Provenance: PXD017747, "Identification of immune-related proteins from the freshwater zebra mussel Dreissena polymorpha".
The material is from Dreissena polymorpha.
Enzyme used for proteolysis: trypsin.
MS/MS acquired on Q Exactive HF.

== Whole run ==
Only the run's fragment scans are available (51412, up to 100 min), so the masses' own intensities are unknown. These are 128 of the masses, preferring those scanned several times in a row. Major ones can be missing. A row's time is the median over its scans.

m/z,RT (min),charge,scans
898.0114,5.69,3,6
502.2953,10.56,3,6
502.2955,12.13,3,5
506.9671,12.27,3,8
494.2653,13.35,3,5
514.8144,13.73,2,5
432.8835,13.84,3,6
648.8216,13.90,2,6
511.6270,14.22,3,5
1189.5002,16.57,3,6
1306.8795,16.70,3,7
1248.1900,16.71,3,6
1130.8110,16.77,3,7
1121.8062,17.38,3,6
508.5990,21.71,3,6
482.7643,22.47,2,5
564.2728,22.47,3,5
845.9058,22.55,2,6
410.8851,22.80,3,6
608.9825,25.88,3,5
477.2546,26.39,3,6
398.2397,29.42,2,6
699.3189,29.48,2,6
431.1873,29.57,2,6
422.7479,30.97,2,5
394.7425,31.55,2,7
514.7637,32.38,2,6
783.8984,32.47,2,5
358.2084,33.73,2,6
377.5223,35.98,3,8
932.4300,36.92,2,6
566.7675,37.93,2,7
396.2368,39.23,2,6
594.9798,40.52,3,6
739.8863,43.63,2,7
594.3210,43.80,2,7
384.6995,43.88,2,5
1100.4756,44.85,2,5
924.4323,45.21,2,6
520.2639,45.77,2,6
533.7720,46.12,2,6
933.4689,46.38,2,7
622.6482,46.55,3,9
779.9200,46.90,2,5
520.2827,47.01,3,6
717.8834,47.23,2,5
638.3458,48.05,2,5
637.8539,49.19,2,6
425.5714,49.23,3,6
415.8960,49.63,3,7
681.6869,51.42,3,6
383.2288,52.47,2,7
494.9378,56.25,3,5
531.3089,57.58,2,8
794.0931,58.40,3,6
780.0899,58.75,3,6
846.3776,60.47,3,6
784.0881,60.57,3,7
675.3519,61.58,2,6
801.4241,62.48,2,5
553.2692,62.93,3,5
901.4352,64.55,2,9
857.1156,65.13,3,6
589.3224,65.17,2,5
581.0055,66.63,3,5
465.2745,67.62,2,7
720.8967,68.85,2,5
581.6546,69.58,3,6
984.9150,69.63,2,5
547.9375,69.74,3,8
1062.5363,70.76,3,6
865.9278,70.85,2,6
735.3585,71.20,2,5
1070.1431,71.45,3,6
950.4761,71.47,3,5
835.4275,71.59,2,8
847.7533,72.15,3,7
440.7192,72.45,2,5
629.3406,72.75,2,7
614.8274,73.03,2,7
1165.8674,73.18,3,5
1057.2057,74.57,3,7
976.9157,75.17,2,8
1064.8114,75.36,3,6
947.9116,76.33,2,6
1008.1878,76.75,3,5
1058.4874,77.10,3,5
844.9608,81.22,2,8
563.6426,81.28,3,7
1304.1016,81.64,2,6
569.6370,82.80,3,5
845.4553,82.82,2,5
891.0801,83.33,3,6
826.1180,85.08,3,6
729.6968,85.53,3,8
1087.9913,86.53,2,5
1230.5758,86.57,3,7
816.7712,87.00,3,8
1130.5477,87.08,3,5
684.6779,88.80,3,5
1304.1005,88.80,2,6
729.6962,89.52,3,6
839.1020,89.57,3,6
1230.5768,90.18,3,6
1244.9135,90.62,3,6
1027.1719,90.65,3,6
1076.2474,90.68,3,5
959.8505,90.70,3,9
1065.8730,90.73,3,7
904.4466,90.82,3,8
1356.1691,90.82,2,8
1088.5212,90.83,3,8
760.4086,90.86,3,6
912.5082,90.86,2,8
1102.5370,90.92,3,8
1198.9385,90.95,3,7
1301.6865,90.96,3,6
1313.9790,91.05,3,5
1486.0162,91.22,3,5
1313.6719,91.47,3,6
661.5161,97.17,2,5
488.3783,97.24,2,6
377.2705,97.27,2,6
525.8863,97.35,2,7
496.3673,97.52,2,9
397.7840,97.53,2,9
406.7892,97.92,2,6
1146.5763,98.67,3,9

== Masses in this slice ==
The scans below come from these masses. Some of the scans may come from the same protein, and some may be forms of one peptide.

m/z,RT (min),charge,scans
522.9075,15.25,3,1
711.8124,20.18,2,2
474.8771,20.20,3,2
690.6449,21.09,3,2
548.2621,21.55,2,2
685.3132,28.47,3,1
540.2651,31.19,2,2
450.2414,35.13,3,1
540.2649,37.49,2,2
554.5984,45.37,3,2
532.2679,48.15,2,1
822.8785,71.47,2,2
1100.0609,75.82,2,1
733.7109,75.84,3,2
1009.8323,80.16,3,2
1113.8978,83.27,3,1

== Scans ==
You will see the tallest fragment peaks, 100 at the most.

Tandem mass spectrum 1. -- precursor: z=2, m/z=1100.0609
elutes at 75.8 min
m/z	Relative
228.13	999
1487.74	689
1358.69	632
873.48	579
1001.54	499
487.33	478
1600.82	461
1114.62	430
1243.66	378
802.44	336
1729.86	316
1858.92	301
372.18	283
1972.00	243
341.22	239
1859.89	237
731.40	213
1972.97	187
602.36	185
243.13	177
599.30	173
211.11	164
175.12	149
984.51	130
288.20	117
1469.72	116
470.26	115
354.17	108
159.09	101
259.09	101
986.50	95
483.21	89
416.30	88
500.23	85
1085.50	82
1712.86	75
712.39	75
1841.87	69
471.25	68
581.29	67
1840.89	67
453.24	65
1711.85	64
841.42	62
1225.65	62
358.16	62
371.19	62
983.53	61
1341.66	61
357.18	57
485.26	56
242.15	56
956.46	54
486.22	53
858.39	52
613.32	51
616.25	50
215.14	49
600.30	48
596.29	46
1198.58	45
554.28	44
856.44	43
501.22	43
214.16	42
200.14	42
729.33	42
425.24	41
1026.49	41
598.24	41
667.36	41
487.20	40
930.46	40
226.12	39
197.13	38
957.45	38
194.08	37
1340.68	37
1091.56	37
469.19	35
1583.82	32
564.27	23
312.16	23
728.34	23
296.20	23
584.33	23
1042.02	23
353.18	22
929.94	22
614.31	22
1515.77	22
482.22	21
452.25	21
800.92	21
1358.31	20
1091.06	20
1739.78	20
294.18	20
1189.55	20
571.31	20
Putative peptide: VQIEELEDELQAAEDAKLR [firm]
From: Myosin motor domain-containing protein (DPMN_026642, A0A9D4RDQ0)
Peak annotations:
228.13	b2
1487.74	y13
1358.69	y12
873.48	y8
1001.54	y9
487.33	y4
1600.82	y14
1114.62	y10
1243.66	y11
802.44	y7
1729.86	y15
1858.92	y16
372.18	int. IEE
1972.00	y17
341.22	b3
731.40	y6
602.36	y5
243.13	int. IE
599.30	b5
211.11	b2-NH3
175.12	y1
984.51	y9-NH3
288.20	y2
1469.72	y13-H2O
470.26	b4
354.17	int. IEE-H2O
259.09	int. EE
986.50	y17²⁺
416.30	y3
500.23	int. QIEE
1085.50	b9
1712.86	y15-H2O+i
712.39	b6
1841.87	y16-NH3
581.29	b5-H2O
1840.89	y16-H2O
453.24	b4-NH3
1711.85	y15-H2O
841.42	b7
1225.65	y11-H2O
358.16	int. LED
983.53	y9-H2O
1341.66	y12-NH3
485.26	int. IEEL
242.15	int. QI
956.46	b8
486.22	int. DELQ
215.14	int. IE-CO
1198.58	b10
501.22	int. EELE
214.16	int. QI-CO
200.14	a2
487.20	int. ELED
1340.68	y12-H2O
1091.56	prec-NH3²⁺
1042.02	y18-NH3²⁺
452.25	b4-H2O
1091.06	prec-H2O²⁺

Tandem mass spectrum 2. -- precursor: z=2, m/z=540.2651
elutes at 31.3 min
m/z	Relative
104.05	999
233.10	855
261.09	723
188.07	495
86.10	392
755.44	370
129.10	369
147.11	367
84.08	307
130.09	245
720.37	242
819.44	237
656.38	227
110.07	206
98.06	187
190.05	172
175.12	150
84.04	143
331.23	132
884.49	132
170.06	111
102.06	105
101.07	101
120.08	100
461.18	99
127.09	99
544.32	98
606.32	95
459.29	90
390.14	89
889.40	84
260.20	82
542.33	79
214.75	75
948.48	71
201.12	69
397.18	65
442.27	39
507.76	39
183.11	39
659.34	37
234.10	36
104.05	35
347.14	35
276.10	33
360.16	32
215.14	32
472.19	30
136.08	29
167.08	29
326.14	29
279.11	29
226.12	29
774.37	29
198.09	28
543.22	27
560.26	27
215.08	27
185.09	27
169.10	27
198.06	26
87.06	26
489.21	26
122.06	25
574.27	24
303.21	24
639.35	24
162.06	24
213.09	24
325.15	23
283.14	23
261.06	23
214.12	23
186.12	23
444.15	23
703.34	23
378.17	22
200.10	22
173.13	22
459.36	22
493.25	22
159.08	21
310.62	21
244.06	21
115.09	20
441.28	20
Putative peptide: MEVNM(ox)QALK [firm]
From: Myosin motor domain-containing protein (DPMN_026642, A0A9D4RDQ0)
Peak annotations:
104.05	immonium M
233.10	a2
261.09	b2
86.10	immonium L/I
755.44	y7-CH4SO
129.10	y1-H2O
147.11	y1
84.08	immonium K-NH3
130.09	y1-NH3
720.37	y6
819.44	y7
656.38	y6-CH4SO
84.04	immonium E-H2O
331.23	y3
102.06	immonium E
101.07	immonium Q
461.18	int. NM(ox)QA
606.32	y5
459.29	y4
390.14	int. NM(ox)Q
260.20	y2
542.33	y5-CH4SO
948.48	y8
442.27	y4-NH3
347.14	int. M(ox)QA
276.10	int. M(ox)Q
360.16	b3
87.06	immonium N
489.21	int. VNM(ox)Q
214.12	int. VN
186.12	int. VN-CO
703.34	y6-NH3
200.10	int. QA
441.28	y4-H2O

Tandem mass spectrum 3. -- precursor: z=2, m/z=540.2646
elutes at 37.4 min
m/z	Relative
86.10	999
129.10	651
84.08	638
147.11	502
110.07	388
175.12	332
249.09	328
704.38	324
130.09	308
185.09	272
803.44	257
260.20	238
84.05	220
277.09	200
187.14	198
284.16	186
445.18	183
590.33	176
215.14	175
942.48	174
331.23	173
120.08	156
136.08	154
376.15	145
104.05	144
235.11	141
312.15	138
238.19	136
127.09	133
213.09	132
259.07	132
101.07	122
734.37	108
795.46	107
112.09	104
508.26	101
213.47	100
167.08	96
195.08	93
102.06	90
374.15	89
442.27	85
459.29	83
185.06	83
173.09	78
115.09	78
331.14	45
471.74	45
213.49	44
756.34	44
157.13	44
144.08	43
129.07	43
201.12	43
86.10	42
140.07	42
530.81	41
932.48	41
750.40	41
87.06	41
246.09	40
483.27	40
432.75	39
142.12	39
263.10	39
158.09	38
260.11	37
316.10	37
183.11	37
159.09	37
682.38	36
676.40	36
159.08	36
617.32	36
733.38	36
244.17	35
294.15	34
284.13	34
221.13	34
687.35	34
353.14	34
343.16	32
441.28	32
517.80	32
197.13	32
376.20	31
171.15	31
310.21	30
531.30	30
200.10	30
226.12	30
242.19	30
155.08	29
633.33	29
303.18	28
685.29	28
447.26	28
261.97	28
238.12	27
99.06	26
Same precursor as scan 2, but 6 min later. A modification may sit on another residue here, which would move the fragments between the two sites. Recurring here: scan 2's y1, y2, y3 and y4.
Putative peptide: M(ox)EVNMQALK [firm]
From: Myosin motor domain-containing protein (DPMN_026642, A0A9D4RDQ0)
Peak annotations:
86.10	immonium L/I
129.10	y1-H2O
84.08	immonium K-NH3
147.11	y1
249.09	a2
704.38	y6
130.09	y1-NH3
803.44	y7
260.20	y2
84.05	immonium E-H2O
277.09	b2
445.18	int. NMQA
590.33	y5
331.23	y3
376.15	b3
104.05	immonium M
312.15	b3-CH4SO
213.09	b2-CH4SO
259.07	b2-H2O
101.07	immonium Q
508.26	prec-CH4SO²⁺
102.06	immonium E
374.15	int. NMQ
442.27	y4-NH3
459.29	y4
331.14	int. MQA
756.34	b7-CH4SO
932.48	y8
87.06	immonium N
687.35	y6-NH3
343.16	int. EVN
441.28	y4-H2O
242.19	y2-H2O
685.29	b6-CH4SO

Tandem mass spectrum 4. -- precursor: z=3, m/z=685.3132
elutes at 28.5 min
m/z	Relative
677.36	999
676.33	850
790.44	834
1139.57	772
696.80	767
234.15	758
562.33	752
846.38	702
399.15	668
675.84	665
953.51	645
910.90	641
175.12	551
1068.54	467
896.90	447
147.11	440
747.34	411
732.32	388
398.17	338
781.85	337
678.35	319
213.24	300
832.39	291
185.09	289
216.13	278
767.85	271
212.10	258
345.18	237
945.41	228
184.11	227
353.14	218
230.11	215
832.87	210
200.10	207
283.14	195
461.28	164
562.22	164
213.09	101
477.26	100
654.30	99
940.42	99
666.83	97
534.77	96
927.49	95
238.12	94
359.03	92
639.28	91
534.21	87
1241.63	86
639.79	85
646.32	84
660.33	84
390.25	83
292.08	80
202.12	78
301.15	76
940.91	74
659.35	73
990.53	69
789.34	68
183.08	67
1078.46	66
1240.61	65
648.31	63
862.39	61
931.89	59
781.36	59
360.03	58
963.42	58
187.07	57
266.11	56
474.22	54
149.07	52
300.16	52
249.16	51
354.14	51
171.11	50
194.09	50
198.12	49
Putative peptide: AQFERDMAGRDDAVEESK [firm]
From: Myosin motor domain-containing protein (DPMN_026642, A0A9D4RDQ0)
Peak annotations:
696.80	b12²⁺
234.15	y2
846.38	b15²⁺
910.90	b16²⁺
147.11	y1
747.34	b6
732.32	b13²⁺
781.85	b14²⁺
216.13	y2-H2O
345.18	y3-H2O
945.41	b17-H2O²⁺
200.10	b2
654.30	y12²⁺
639.28	b11²⁺
183.08	b2-NH3
474.22	y4-H2O
Apparently also in the isolation window: QTADYLDTASKR, charge 2, m/z 684.84; its peaks: y1 175.12, b2 230.11, b3 301.15, y3 390.25, y4 461.28, y5 562.33, y6 677.36, y7 790.44, y8 953.51, y9 1068.54, y10 1139.57, y11 1240.61

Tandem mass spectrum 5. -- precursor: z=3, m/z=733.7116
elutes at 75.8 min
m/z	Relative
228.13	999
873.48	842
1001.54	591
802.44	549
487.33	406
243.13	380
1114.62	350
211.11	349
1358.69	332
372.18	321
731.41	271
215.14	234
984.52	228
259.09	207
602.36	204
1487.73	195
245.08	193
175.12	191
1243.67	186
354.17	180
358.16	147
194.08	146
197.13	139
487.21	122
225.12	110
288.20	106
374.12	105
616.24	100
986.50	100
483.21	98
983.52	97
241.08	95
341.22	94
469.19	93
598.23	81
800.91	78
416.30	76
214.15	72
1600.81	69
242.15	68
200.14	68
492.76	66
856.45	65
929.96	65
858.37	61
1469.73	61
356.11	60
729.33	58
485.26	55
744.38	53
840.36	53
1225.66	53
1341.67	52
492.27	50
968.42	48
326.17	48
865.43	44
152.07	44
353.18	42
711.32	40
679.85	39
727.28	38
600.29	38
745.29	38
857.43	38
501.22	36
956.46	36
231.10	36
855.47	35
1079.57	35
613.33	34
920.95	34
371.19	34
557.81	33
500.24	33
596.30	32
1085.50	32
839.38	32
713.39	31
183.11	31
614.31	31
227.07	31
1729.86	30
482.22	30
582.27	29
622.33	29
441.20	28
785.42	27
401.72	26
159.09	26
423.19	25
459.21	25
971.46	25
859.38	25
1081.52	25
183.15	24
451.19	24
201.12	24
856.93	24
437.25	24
The same neutral mass as scan 1, at another charge and at about the same time. The peaks in common include scan 1's y9, y10, y11, y12, y13, y14, y15 and y17²⁺.
Putative peptide: VQIEELEDELQAAEDAKLR [firm]
From: Myosin motor domain-containing protein (DPMN_026642, A0A9D4RDQ0)
Peak annotations:
228.13	b2
873.48	y8
1001.54	y9
802.44	y7
487.33	y4
243.13	int. IE
1114.62	y10
211.11	b2-NH3
1358.69	y12
372.18	int. IEE
731.41	y6
215.14	int. IE-CO
984.52	y9-NH3
259.09	int. EE
602.36	y5
1487.73	y13
245.08	int. ED
175.12	y1
1243.67	y11
354.17	int. IEE-H2O
358.16	int. LED
225.12	int. IE-H2O
288.20	y2
374.12	int. EDE
986.50	y17²⁺
983.52	y9-H2O
241.08	int. EE-H2O
341.22	b3
800.91	y14²⁺
416.30	y3
214.15	int. QI-CO
1600.81	y14
242.15	int. QI
200.14	a2
492.76	y9-NH3²⁺
856.45	y8-NH3
929.96	y16²⁺
1469.73	y13-H2O
356.11	int. EDE-H2O
485.26	int. IEEL
744.38	y13²⁺
1225.66	y11-H2O
1341.67	y12-NH3
492.27	y9-H2O²⁺
865.43	y15²⁺
353.18	int. QIE-H2O
679.85	y12²⁺
857.43	y15-NH3²⁺+i
501.22	int. EELE
956.46	b8
231.10	int. EE-CO
855.47	y8-H2O
613.33	y11-H2O²⁺
920.95	y16-H2O²⁺
371.19	int. QIE
557.81	y10²⁺
500.24	int. QIEE
1085.50	b9
713.39	y6-H2O
227.07	int. ED-H2O
1729.86	y15
582.27	b5-NH3
622.33	y11²⁺
401.72	y7²⁺
856.93	y15-NH3²⁺
437.25	y8²⁺

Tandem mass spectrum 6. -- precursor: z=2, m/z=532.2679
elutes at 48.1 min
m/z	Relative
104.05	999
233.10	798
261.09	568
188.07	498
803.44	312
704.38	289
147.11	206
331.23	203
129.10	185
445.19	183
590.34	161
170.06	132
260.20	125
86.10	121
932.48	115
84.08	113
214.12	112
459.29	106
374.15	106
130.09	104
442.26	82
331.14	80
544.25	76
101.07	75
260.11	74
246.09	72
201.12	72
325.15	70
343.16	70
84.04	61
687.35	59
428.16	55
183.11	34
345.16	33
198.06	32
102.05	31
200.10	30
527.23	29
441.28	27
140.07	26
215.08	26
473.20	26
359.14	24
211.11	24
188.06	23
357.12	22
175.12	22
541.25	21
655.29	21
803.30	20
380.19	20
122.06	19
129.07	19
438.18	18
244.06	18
Relative to scan 3, this peptide measures about 15.99 Da lighter. The peaks in common include scan 3's y1, y2, y3, y4, y5, y6, y7 and y8. Moved by the same mass: that scan's b2 to 261.09.
Putative peptide: MEVNMQALK [firm]
From: Myosin motor domain-containing protein (DPMN_026642, A0A9D4RDQ0)
Peak annotations:
104.05	immonium M
233.10	a2
261.09	b2
803.44	y7
704.38	y6
147.11	y1
331.23	y3
129.10	y1-H2O
445.19	int. NMQA
590.34	y5
260.20	y2
86.10	immonium L/I
932.48	y8
84.08	immonium K-NH3
214.12	int. VN
459.29	y4
374.15	int. NMQ
130.09	y1-NH3
442.26	y4-NH3
331.14	int. MQA
101.07	immonium Q
260.11	int. MQ
246.09	int. NM
325.15	int. EVN-H2O
343.16	int. EVN
84.04	immonium E-H2O
687.35	y6-NH3
345.16	int. VNM
102.05	immonium E
200.10	int. QA
441.28	y4-H2O

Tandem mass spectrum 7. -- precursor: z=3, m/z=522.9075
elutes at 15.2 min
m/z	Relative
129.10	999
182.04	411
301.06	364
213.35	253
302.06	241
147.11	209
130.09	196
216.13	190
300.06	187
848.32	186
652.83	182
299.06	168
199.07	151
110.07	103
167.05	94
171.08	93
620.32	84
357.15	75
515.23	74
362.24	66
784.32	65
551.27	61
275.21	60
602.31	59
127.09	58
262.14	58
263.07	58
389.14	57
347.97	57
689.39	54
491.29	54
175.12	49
Putative peptide: DM(ox)AGRDDAVEESKK [firm]
From: Myosin motor domain-containing protein (DPMN_026642, A0A9D4RDQ0)
Peak annotations:
129.10	y1-H2O
147.11	y1
130.09	y1-NH3
848.32	b8
652.83	y12²⁺
199.07	b2-CH4SO
620.32	y5
362.24	y3
784.32	b8-CH4SO
275.21	y2
602.31	y5-H2O
263.07	b2
389.14	b7²⁺
491.29	y4

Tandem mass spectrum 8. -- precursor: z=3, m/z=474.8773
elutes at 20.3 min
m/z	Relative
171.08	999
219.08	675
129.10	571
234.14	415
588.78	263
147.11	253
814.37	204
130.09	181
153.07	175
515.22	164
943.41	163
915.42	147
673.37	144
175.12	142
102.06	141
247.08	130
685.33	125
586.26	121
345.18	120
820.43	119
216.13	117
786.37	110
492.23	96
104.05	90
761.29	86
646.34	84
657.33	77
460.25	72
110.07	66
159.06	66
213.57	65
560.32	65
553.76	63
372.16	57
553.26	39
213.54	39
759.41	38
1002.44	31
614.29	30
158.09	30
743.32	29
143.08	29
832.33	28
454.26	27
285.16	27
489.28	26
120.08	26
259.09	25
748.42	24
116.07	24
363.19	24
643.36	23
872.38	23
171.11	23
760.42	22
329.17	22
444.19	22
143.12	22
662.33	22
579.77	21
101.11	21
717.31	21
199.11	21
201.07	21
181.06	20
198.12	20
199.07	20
Putative peptide: DMAGRDDAVEESK [firm]
From: Myosin motor domain-containing protein (DPMN_026642, A0A9D4RDQ0)
Peak annotations:
219.08	a2
129.10	y1-H2O
234.14	y2
588.78	y11²⁺
147.11	y1
130.09	y1-NH3
102.06	immonium E
247.08	b2
345.18	y3-H2O
216.13	y2-H2O
492.23	y4
104.05	immonium M
761.29	b7
553.26	y10²⁺
832.33	b8
363.19	y3
444.19	int. GRDD
662.33	y6
579.77	y11-H2O²⁺
101.11	immonium K

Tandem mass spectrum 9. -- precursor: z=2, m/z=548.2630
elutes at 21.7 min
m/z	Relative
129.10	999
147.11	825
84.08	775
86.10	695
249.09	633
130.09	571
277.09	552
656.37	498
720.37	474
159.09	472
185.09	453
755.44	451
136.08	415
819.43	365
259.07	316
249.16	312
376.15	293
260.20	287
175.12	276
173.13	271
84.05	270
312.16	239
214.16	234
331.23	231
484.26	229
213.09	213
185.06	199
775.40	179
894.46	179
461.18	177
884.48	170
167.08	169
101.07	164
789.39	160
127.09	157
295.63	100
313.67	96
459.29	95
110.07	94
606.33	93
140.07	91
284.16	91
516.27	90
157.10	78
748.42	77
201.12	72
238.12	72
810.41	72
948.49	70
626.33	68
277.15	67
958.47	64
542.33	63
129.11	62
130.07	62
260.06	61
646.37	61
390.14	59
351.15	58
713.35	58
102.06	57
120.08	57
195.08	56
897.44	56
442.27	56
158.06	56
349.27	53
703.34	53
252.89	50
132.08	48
Against scan 2, this peptide measures about 16.00 Da heavier. Recurring here: that scan's y1, y2, y3, y4, y5, y6, y7 and y8. Shifted by that mass: scan 2's b2 to 277.09, b3 to 376.15.
Putative peptide: M(ox)EVNM(ox)QALK [firm]
From: Myosin motor domain-containing protein (DPMN_026642, A0A9D4RDQ0)
Peak annotations:
129.10	y1-H2O
147.11	y1
84.08	immonium K-NH3
86.10	immonium L/I
249.09	a2
130.09	y1-NH3
277.09	b2
656.37	y6-CH4SO
720.37	y6
755.44	y7-CH4SO
819.43	y7
259.07	b2-H2O
376.15	b3
260.20	y2
84.05	immonium E-H2O
312.16	b3-CH4SO
331.23	y3
213.09	b2-CH4SO
461.18	int. NM(ox)QA
884.48	y8-CH4SO
101.07	immonium Q
459.29	y4
606.33	y5
516.27	prec-CH4SO²⁺
948.49	y8
542.33	y5-CH4SO
390.14	int. NM(ox)Q
102.06	immonium E
442.27	y4-NH3
703.34	y6-NH3

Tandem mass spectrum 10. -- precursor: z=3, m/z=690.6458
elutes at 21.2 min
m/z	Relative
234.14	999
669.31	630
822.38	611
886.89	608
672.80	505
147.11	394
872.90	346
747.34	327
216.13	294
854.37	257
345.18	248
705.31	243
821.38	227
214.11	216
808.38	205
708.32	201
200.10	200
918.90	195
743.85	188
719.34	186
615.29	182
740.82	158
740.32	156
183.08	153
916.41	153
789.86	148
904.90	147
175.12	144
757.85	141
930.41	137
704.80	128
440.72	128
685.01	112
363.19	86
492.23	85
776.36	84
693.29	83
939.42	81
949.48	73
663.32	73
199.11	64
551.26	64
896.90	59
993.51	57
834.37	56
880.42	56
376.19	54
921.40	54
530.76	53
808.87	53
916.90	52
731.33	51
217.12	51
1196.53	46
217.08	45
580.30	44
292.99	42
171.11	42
Against scan 4, the neutral mass is about 16.00 Da heavier. The peaks in common include scan 4's b2, b6, y1 and y2. Shifted by that mass, divided by the ion's charge: scan 4's b12²⁺ to 704.80, b13²⁺ to 740.32, b14²⁺ to 789.86, b15²⁺ to 854.37, b16²⁺ to 918.90.
Putative peptide: AQFERDM(ox)AGRDDAVEESK [good]
From: Myosin motor domain-containing protein (DPMN_026642, A0A9D4RDQ0)
Peak annotations:
234.14	y2
669.31	prec-CH4SO³⁺
147.11	y1
747.34	b6
216.13	y2-H2O
854.37	b15²⁺
345.18	y3-H2O
200.10	b2
918.90	b16²⁺
719.34	a6
615.29	b5-NH3
740.82	b13²⁺+i
740.32	b13²⁺
183.08	b2-NH3
789.86	b14²⁺
704.80	b12²⁺
363.19	y3
492.23	y4
217.12	y2-NH3

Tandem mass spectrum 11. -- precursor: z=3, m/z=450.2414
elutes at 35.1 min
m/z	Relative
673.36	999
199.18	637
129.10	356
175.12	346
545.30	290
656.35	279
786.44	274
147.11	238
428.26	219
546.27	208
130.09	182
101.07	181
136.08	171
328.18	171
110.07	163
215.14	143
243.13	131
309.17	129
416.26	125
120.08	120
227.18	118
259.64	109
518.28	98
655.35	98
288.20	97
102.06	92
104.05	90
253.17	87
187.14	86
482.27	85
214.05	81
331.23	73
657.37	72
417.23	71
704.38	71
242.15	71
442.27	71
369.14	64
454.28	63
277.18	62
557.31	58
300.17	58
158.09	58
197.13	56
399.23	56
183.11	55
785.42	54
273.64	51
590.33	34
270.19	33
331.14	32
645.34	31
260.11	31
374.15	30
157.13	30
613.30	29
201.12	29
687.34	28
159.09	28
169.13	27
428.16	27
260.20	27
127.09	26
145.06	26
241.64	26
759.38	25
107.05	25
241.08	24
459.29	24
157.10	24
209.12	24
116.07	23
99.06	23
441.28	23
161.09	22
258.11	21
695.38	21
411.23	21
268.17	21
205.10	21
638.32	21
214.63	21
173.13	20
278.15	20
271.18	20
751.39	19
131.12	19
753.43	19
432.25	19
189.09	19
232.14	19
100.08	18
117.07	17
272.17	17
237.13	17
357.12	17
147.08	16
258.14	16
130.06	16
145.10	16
Compared with scan 9, the neutral mass is about 253.19 Da heavier. The peaks in common include that scan's y1, y2, y3 and y4.
Putative peptide: LRM(ox)EVNMQALK [firm]
From: Myosin motor domain-containing protein (DPMN_026642, A0A9D4RDQ0)
Peak annotations:
129.10	y1-H2O
147.11	y1
546.27	b4
130.09	y1-NH3
101.07	immonium Q
518.28	a4
102.06	immonium E
104.05	immonium M
253.17	b2-NH3
482.27	b4-CH4SO
331.23	y3
417.23	b3
704.38	y6
442.27	y4-NH3
273.64	b4²⁺
590.33	y5
270.19	b2
645.34	b5
687.34	y6-NH3
260.20	y2
127.09	b2-NH3²⁺
759.38	b6
459.29	y4
209.12	b3²⁺
441.28	y4-H2O
695.38	b6-CH4SO

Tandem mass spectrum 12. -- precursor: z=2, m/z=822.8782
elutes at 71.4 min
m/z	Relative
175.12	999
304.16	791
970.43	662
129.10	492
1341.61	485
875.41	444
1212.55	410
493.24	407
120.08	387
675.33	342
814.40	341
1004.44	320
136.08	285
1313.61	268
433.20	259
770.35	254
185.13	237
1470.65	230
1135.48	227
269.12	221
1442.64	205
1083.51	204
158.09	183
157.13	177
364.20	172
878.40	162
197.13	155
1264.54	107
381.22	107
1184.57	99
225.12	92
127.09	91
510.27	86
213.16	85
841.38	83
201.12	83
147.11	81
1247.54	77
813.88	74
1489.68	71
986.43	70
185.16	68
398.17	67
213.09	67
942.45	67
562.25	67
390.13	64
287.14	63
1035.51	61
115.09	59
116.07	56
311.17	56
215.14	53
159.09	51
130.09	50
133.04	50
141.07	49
Putative peptide: (pyro)-QLREMEAELEEER [firm]
From: Myosin motor domain-containing protein (DPMN_026642, A0A9D4RDQ0)
Peak annotations:
175.12	y1
304.16	y2
970.43	b8
1341.61	b11
875.41	y7
1212.55	b10
493.24	b4-NH3
675.33	y5
1004.44	y8
1313.61	a11
433.20	y3
770.35	b6
1470.65	b12
1135.48	y9
1442.64	a12
1083.51	b9
158.09	y1-NH3
364.20	b3-NH3
197.13	a2
1264.54	y10
381.22	b3
1184.57	a10
225.12	b2
510.27	b4
841.38	b7
813.88	prec-H2O²⁺
986.43	y8-H2O
562.25	y4
390.13	int. EME
287.14	y2-NH3

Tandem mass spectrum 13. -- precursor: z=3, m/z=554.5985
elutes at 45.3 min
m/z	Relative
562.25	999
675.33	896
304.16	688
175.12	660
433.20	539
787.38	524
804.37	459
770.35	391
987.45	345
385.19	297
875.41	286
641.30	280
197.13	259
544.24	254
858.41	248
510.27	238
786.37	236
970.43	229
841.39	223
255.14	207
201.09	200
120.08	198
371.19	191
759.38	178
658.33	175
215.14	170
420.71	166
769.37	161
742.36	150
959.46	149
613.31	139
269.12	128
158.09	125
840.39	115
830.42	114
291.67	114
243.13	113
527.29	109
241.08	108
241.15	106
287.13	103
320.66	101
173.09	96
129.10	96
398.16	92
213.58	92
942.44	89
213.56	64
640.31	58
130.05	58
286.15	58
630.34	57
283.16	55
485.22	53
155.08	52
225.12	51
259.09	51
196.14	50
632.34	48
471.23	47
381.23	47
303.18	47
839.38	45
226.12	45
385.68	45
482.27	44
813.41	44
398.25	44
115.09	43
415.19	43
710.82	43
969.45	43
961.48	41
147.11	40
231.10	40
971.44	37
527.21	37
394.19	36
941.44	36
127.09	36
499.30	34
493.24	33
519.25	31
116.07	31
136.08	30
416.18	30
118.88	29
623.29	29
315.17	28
Against scan 12, the neutral mass is about 17.03 Da heavier. The peaks in common include scan 12's y1, y2, y3, y4, y5 and y7. Moved by the same mass: that scan's b3 to 398.25, b4 to 527.29, b6 to 787.38, b7 to 858.41, b8 to 987.45.
Putative peptide: QLREMEAELEEER [firm]
From: Myosin motor domain-containing protein (DPMN_026642, A0A9D4RDQ0)
Peak annotations:
562.25	y4
675.33	y5
304.16	y2
175.12	y1
433.20	y3
787.38	b6
804.37	y6
770.35	b6-NH3
987.45	b8
385.19	b6-H2O²⁺
875.41	y7
641.30	b5-NH3
544.24	y4-H2O
858.41	b7
510.27	b4-NH3
786.37	y6-H2O
970.43	b8-NH3
841.39	b7-NH3
255.14	b4-H2O²⁺
201.09	int. EA
759.38	a6
658.33	b5
215.14	int. EL-CO
420.71	b7-H2O²⁺
769.37	b6-H2O
959.46	a8
158.09	y1-NH3
830.42	a7
243.13	int. EL
527.29	b4
241.08	int. EE-H2O
287.13	y2-NH3
320.66	b5-H2O²⁺
173.09	int. EA-CO
286.15	y2-H2O
630.34	a5
485.22	b8-H2O²⁺
225.12	b2-NH3
259.09	int. EE
381.23	b3-NH3
385.68	b6-NH3²⁺
398.25	b3
415.19	y3-H2O
710.82	y11²⁺
969.45	b8-H2O
231.10	int. EE-CO
394.19	b6²⁺
416.18	y3-NH3

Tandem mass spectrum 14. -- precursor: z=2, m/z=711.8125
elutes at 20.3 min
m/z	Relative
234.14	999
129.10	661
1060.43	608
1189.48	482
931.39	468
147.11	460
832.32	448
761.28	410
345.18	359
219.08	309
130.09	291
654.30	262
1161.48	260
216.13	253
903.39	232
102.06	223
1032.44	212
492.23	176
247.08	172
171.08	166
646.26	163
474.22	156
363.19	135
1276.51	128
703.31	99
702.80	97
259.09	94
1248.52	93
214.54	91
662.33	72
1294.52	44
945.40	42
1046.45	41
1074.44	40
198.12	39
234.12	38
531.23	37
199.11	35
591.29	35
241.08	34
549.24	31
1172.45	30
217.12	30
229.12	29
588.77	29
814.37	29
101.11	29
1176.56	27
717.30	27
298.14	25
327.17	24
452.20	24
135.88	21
Same neutral mass as scan 8, in a different charge state and at about the same time. The peaks in common include that scan's b7, b8, y1, y2, y3, y4, y6 and y11²⁺.
Putative peptide: DMAGRDDAVEESK [firm]
From: Myosin motor domain-containing protein (DPMN_026642, A0A9D4RDQ0)
Peak annotations:
234.14	y2
129.10	y1-H2O
1060.43	b10
1189.48	b11
931.39	b9
147.11	y1
832.32	b8
761.28	b7
345.18	y3-H2O
219.08	a2
130.09	y1-NH3
654.30	y12²⁺
1161.48	a11
216.13	y2-H2O
903.39	a9
102.06	immonium E
1032.44	a10
492.23	y4
247.08	b2
646.26	b6
474.22	y4-H2O
363.19	y3
1276.51	b12
703.31	prec-NH3²⁺
702.80	prec-H2O²⁺
259.09	int. EE
1248.52	a12
662.33	y6
531.23	b5
591.29	y5
241.08	int. EE-H2O
1172.45	b11-NH3
217.12	y2-NH3
229.12	int. VE
588.77	y11²⁺
101.11	immonium K
1176.56	y11

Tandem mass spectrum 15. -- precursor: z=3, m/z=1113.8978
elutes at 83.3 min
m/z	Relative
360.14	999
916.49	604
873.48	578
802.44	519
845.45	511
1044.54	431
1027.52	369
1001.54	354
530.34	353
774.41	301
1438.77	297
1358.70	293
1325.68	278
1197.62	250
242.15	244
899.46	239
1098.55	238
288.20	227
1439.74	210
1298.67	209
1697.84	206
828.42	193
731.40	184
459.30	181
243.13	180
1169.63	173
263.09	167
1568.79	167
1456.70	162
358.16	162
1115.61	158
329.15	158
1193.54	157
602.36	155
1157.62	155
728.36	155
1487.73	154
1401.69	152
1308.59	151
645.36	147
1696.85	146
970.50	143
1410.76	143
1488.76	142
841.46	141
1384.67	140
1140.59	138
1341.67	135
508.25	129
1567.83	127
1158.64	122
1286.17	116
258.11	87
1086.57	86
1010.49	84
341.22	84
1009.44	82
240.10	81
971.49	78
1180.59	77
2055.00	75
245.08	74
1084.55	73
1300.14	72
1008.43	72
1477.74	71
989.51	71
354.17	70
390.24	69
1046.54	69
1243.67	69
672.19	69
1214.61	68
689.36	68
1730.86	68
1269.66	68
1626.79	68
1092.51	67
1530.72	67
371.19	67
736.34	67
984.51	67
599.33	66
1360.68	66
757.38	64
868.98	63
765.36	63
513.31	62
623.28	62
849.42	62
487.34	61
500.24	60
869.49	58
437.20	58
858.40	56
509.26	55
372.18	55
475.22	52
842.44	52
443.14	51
Putative peptide: GLAEQVESQRVQIEELEDELQAAEDAK(carb)LR [good]
From: Myosin motor domain-containing protein (DPMN_026642, A0A9D4RDQ0)
Peak annotations:
916.49	y8
845.45	y7
1044.54	y9
1027.52	b18²⁺
530.34	y4
774.41	y6
1438.77	b13
1325.68	b12
1197.62	b11
242.15	b3
899.46	y8-NH3
1098.55	b10
288.20	y2
1298.67	y22-NH3²⁺
1697.84	b15+i
828.42	y7-NH3
459.30	y3
243.13	int. IE
1169.63	a11
329.15	int. AEQ
1157.62	y10
1401.69	y12
645.36	y5
1696.85	b15
1384.67	y12-NH3
1140.59	y10-NH3
1567.83	b14
258.11	int. EQ
341.22	int. VQI
240.10	int. EQ-H2O
1180.59	b11-NH3
245.08	int. ED
1269.66	y11-NH3
1626.79	y14-NH3
1530.72	y13
371.19	b4
599.33	b11²⁺
757.38	y6-NH3
513.31	y4-NH3
500.24	int. QIEE

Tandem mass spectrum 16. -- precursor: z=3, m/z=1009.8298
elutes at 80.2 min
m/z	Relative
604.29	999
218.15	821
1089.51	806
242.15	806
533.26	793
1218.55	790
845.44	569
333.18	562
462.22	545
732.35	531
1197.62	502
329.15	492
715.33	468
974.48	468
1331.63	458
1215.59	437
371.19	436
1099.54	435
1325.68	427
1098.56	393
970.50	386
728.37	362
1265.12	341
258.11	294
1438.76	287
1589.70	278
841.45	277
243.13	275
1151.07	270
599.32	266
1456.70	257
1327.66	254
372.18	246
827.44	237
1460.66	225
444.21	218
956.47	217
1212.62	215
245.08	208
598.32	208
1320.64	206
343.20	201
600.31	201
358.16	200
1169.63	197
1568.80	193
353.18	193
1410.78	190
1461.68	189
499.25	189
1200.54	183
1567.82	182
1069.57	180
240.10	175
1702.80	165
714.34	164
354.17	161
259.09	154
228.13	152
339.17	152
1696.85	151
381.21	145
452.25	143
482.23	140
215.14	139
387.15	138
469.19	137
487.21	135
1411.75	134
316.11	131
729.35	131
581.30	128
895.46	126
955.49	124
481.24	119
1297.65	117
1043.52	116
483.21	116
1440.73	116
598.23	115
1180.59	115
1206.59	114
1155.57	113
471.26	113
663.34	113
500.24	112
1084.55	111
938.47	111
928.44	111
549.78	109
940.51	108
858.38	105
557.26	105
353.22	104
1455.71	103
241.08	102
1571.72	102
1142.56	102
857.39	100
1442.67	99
Relative to scan 15, the neutral mass is about 312.20 Da lighter. Recurring here: that scan's b4, b10, b11, b11²⁺, b12, b13, b14 and b15. Moved by the same mass: scan 15's y7 to 533.26 (y5 here), y8 to 604.29 (y6 here), y12 to 1089.51 (y10 here), y13 to 1218.55 (y11 here).
Putative peptide: GLAEQVESQRVQIEELEDELQAAEDAK [firm]
From: Myosin motor domain-containing protein (DPMN_026642, A0A9D4RDQ0)
Peak annotations:
604.29	y6
218.15	y2
1089.51	y10
242.15	b3
533.26	y5
1218.55	y11
845.44	y8
333.18	y3
462.22	y4
732.35	y7
1197.62	b11
329.15	int. AEQ
715.33	y7-NH3
974.48	y9
1331.63	y12
1215.59	y21²⁺
371.19	b4
1325.68	b12
1098.56	b10
1265.12	y22²⁺
258.11	int. EQ
1438.76	b13
1589.70	y14
243.13	int. IE
1151.07	y20²⁺
599.32	b11²⁺
827.44	y8-H2O
444.21	y4-H2O
956.47	y9-H2O
245.08	int. ED
598.32	b6
1320.64	y23-NH3²⁺
343.20	a4
358.16	int. LED
1169.63	a11
353.18	b4-H2O
1410.78	a13
499.25	b5
1200.54	y11-H2O
1567.82	b14
240.10	int. EQ-H2O
1702.80	y15
714.34	y7-H2O
259.09	int. EE
228.13	int. QV
1696.85	b15
482.23	b5-NH3
215.14	int. IE-CO
387.15	int. AAED
487.21	int. ELED
316.11	int. AED
581.30	b6-NH3
481.24	b5-H2O
1043.52	y18²⁺
1180.59	b11-NH3
1206.59	y21-H2O²⁺
471.26	a5
663.34	b12²⁺
549.78	b10²⁺
241.08	int. EE-H2O
1571.72	y14-H2O
1142.56	y20-NH3²⁺
1442.67	y13-H2O

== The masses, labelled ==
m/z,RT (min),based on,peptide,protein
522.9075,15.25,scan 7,DM(ox)AGRDDAVEESKK,Myosin motor domain-containing protein (A0A9D4RDQ0)
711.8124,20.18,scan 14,DMAGRDDAVEESK,Myosin motor domain-containing protein (A0A9D4RDQ0)
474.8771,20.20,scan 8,DMAGRDDAVEESK,Myosin motor domain-containing protein (A0A9D4RDQ0)
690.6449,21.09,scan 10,AQFERDM(ox)AGRDDAVEESK,Myosin motor domain-containing protein (A0A9D4RDQ0)
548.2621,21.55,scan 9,M(ox)EVNM(ox)QALK,Myosin motor domain-containing protein (A0A9D4RDQ0)
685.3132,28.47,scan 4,AQFERDMAGRDDAVEESK,Myosin motor domain-containing protein (A0A9D4RDQ0)
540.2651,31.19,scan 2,MEVNM(ox)QALK,Myosin motor domain-containing protein (A0A9D4RDQ0)
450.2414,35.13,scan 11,LRM(ox)EVNMQALK,Myosin motor domain-containing protein (A0A9D4RDQ0)
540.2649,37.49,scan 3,M(ox)EVNMQALK,Myosin motor domain-containing protein (A0A9D4RDQ0)
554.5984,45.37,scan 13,QLREMEAELEEER,Myosin motor domain-containing protein (A0A9D4RDQ0)
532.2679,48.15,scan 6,MEVNMQALK,Myosin motor domain-containing protein (A0A9D4RDQ0)
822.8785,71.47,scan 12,(pyro)-QLREMEAELEEER,Myosin motor domain-containing protein (A0A9D4RDQ0)
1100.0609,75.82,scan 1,VQIEELEDELQAAEDAKLR,Myosin motor domain-containing protein (A0A9D4RDQ0)
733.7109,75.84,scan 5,VQIEELEDELQAAEDAKLR,Myosin motor domain-containing protein (A0A9D4RDQ0)
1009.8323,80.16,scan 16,GLAEQVESQRVQIEELEDELQAAEDAK,Myosin motor domain-containing protein (A0A9D4RDQ0)
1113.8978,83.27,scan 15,GLAEQVESQRVQIEELEDELQAAEDAK(carb)LR,Myosin motor domain-containing protein (A0A9D4RDQ0)

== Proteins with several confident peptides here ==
- Scans 1, 2, 3, 4, 5, 6, 7, 8, 9, 10, 11, 12, 13, 14, 15 and 16: 9 peptides of Myosin motor domain-containing protein (DPMN_026642, A0A9D4RDQ0). These scans cover residues 1429-1485 and 1490-1502 of its 1856 residues.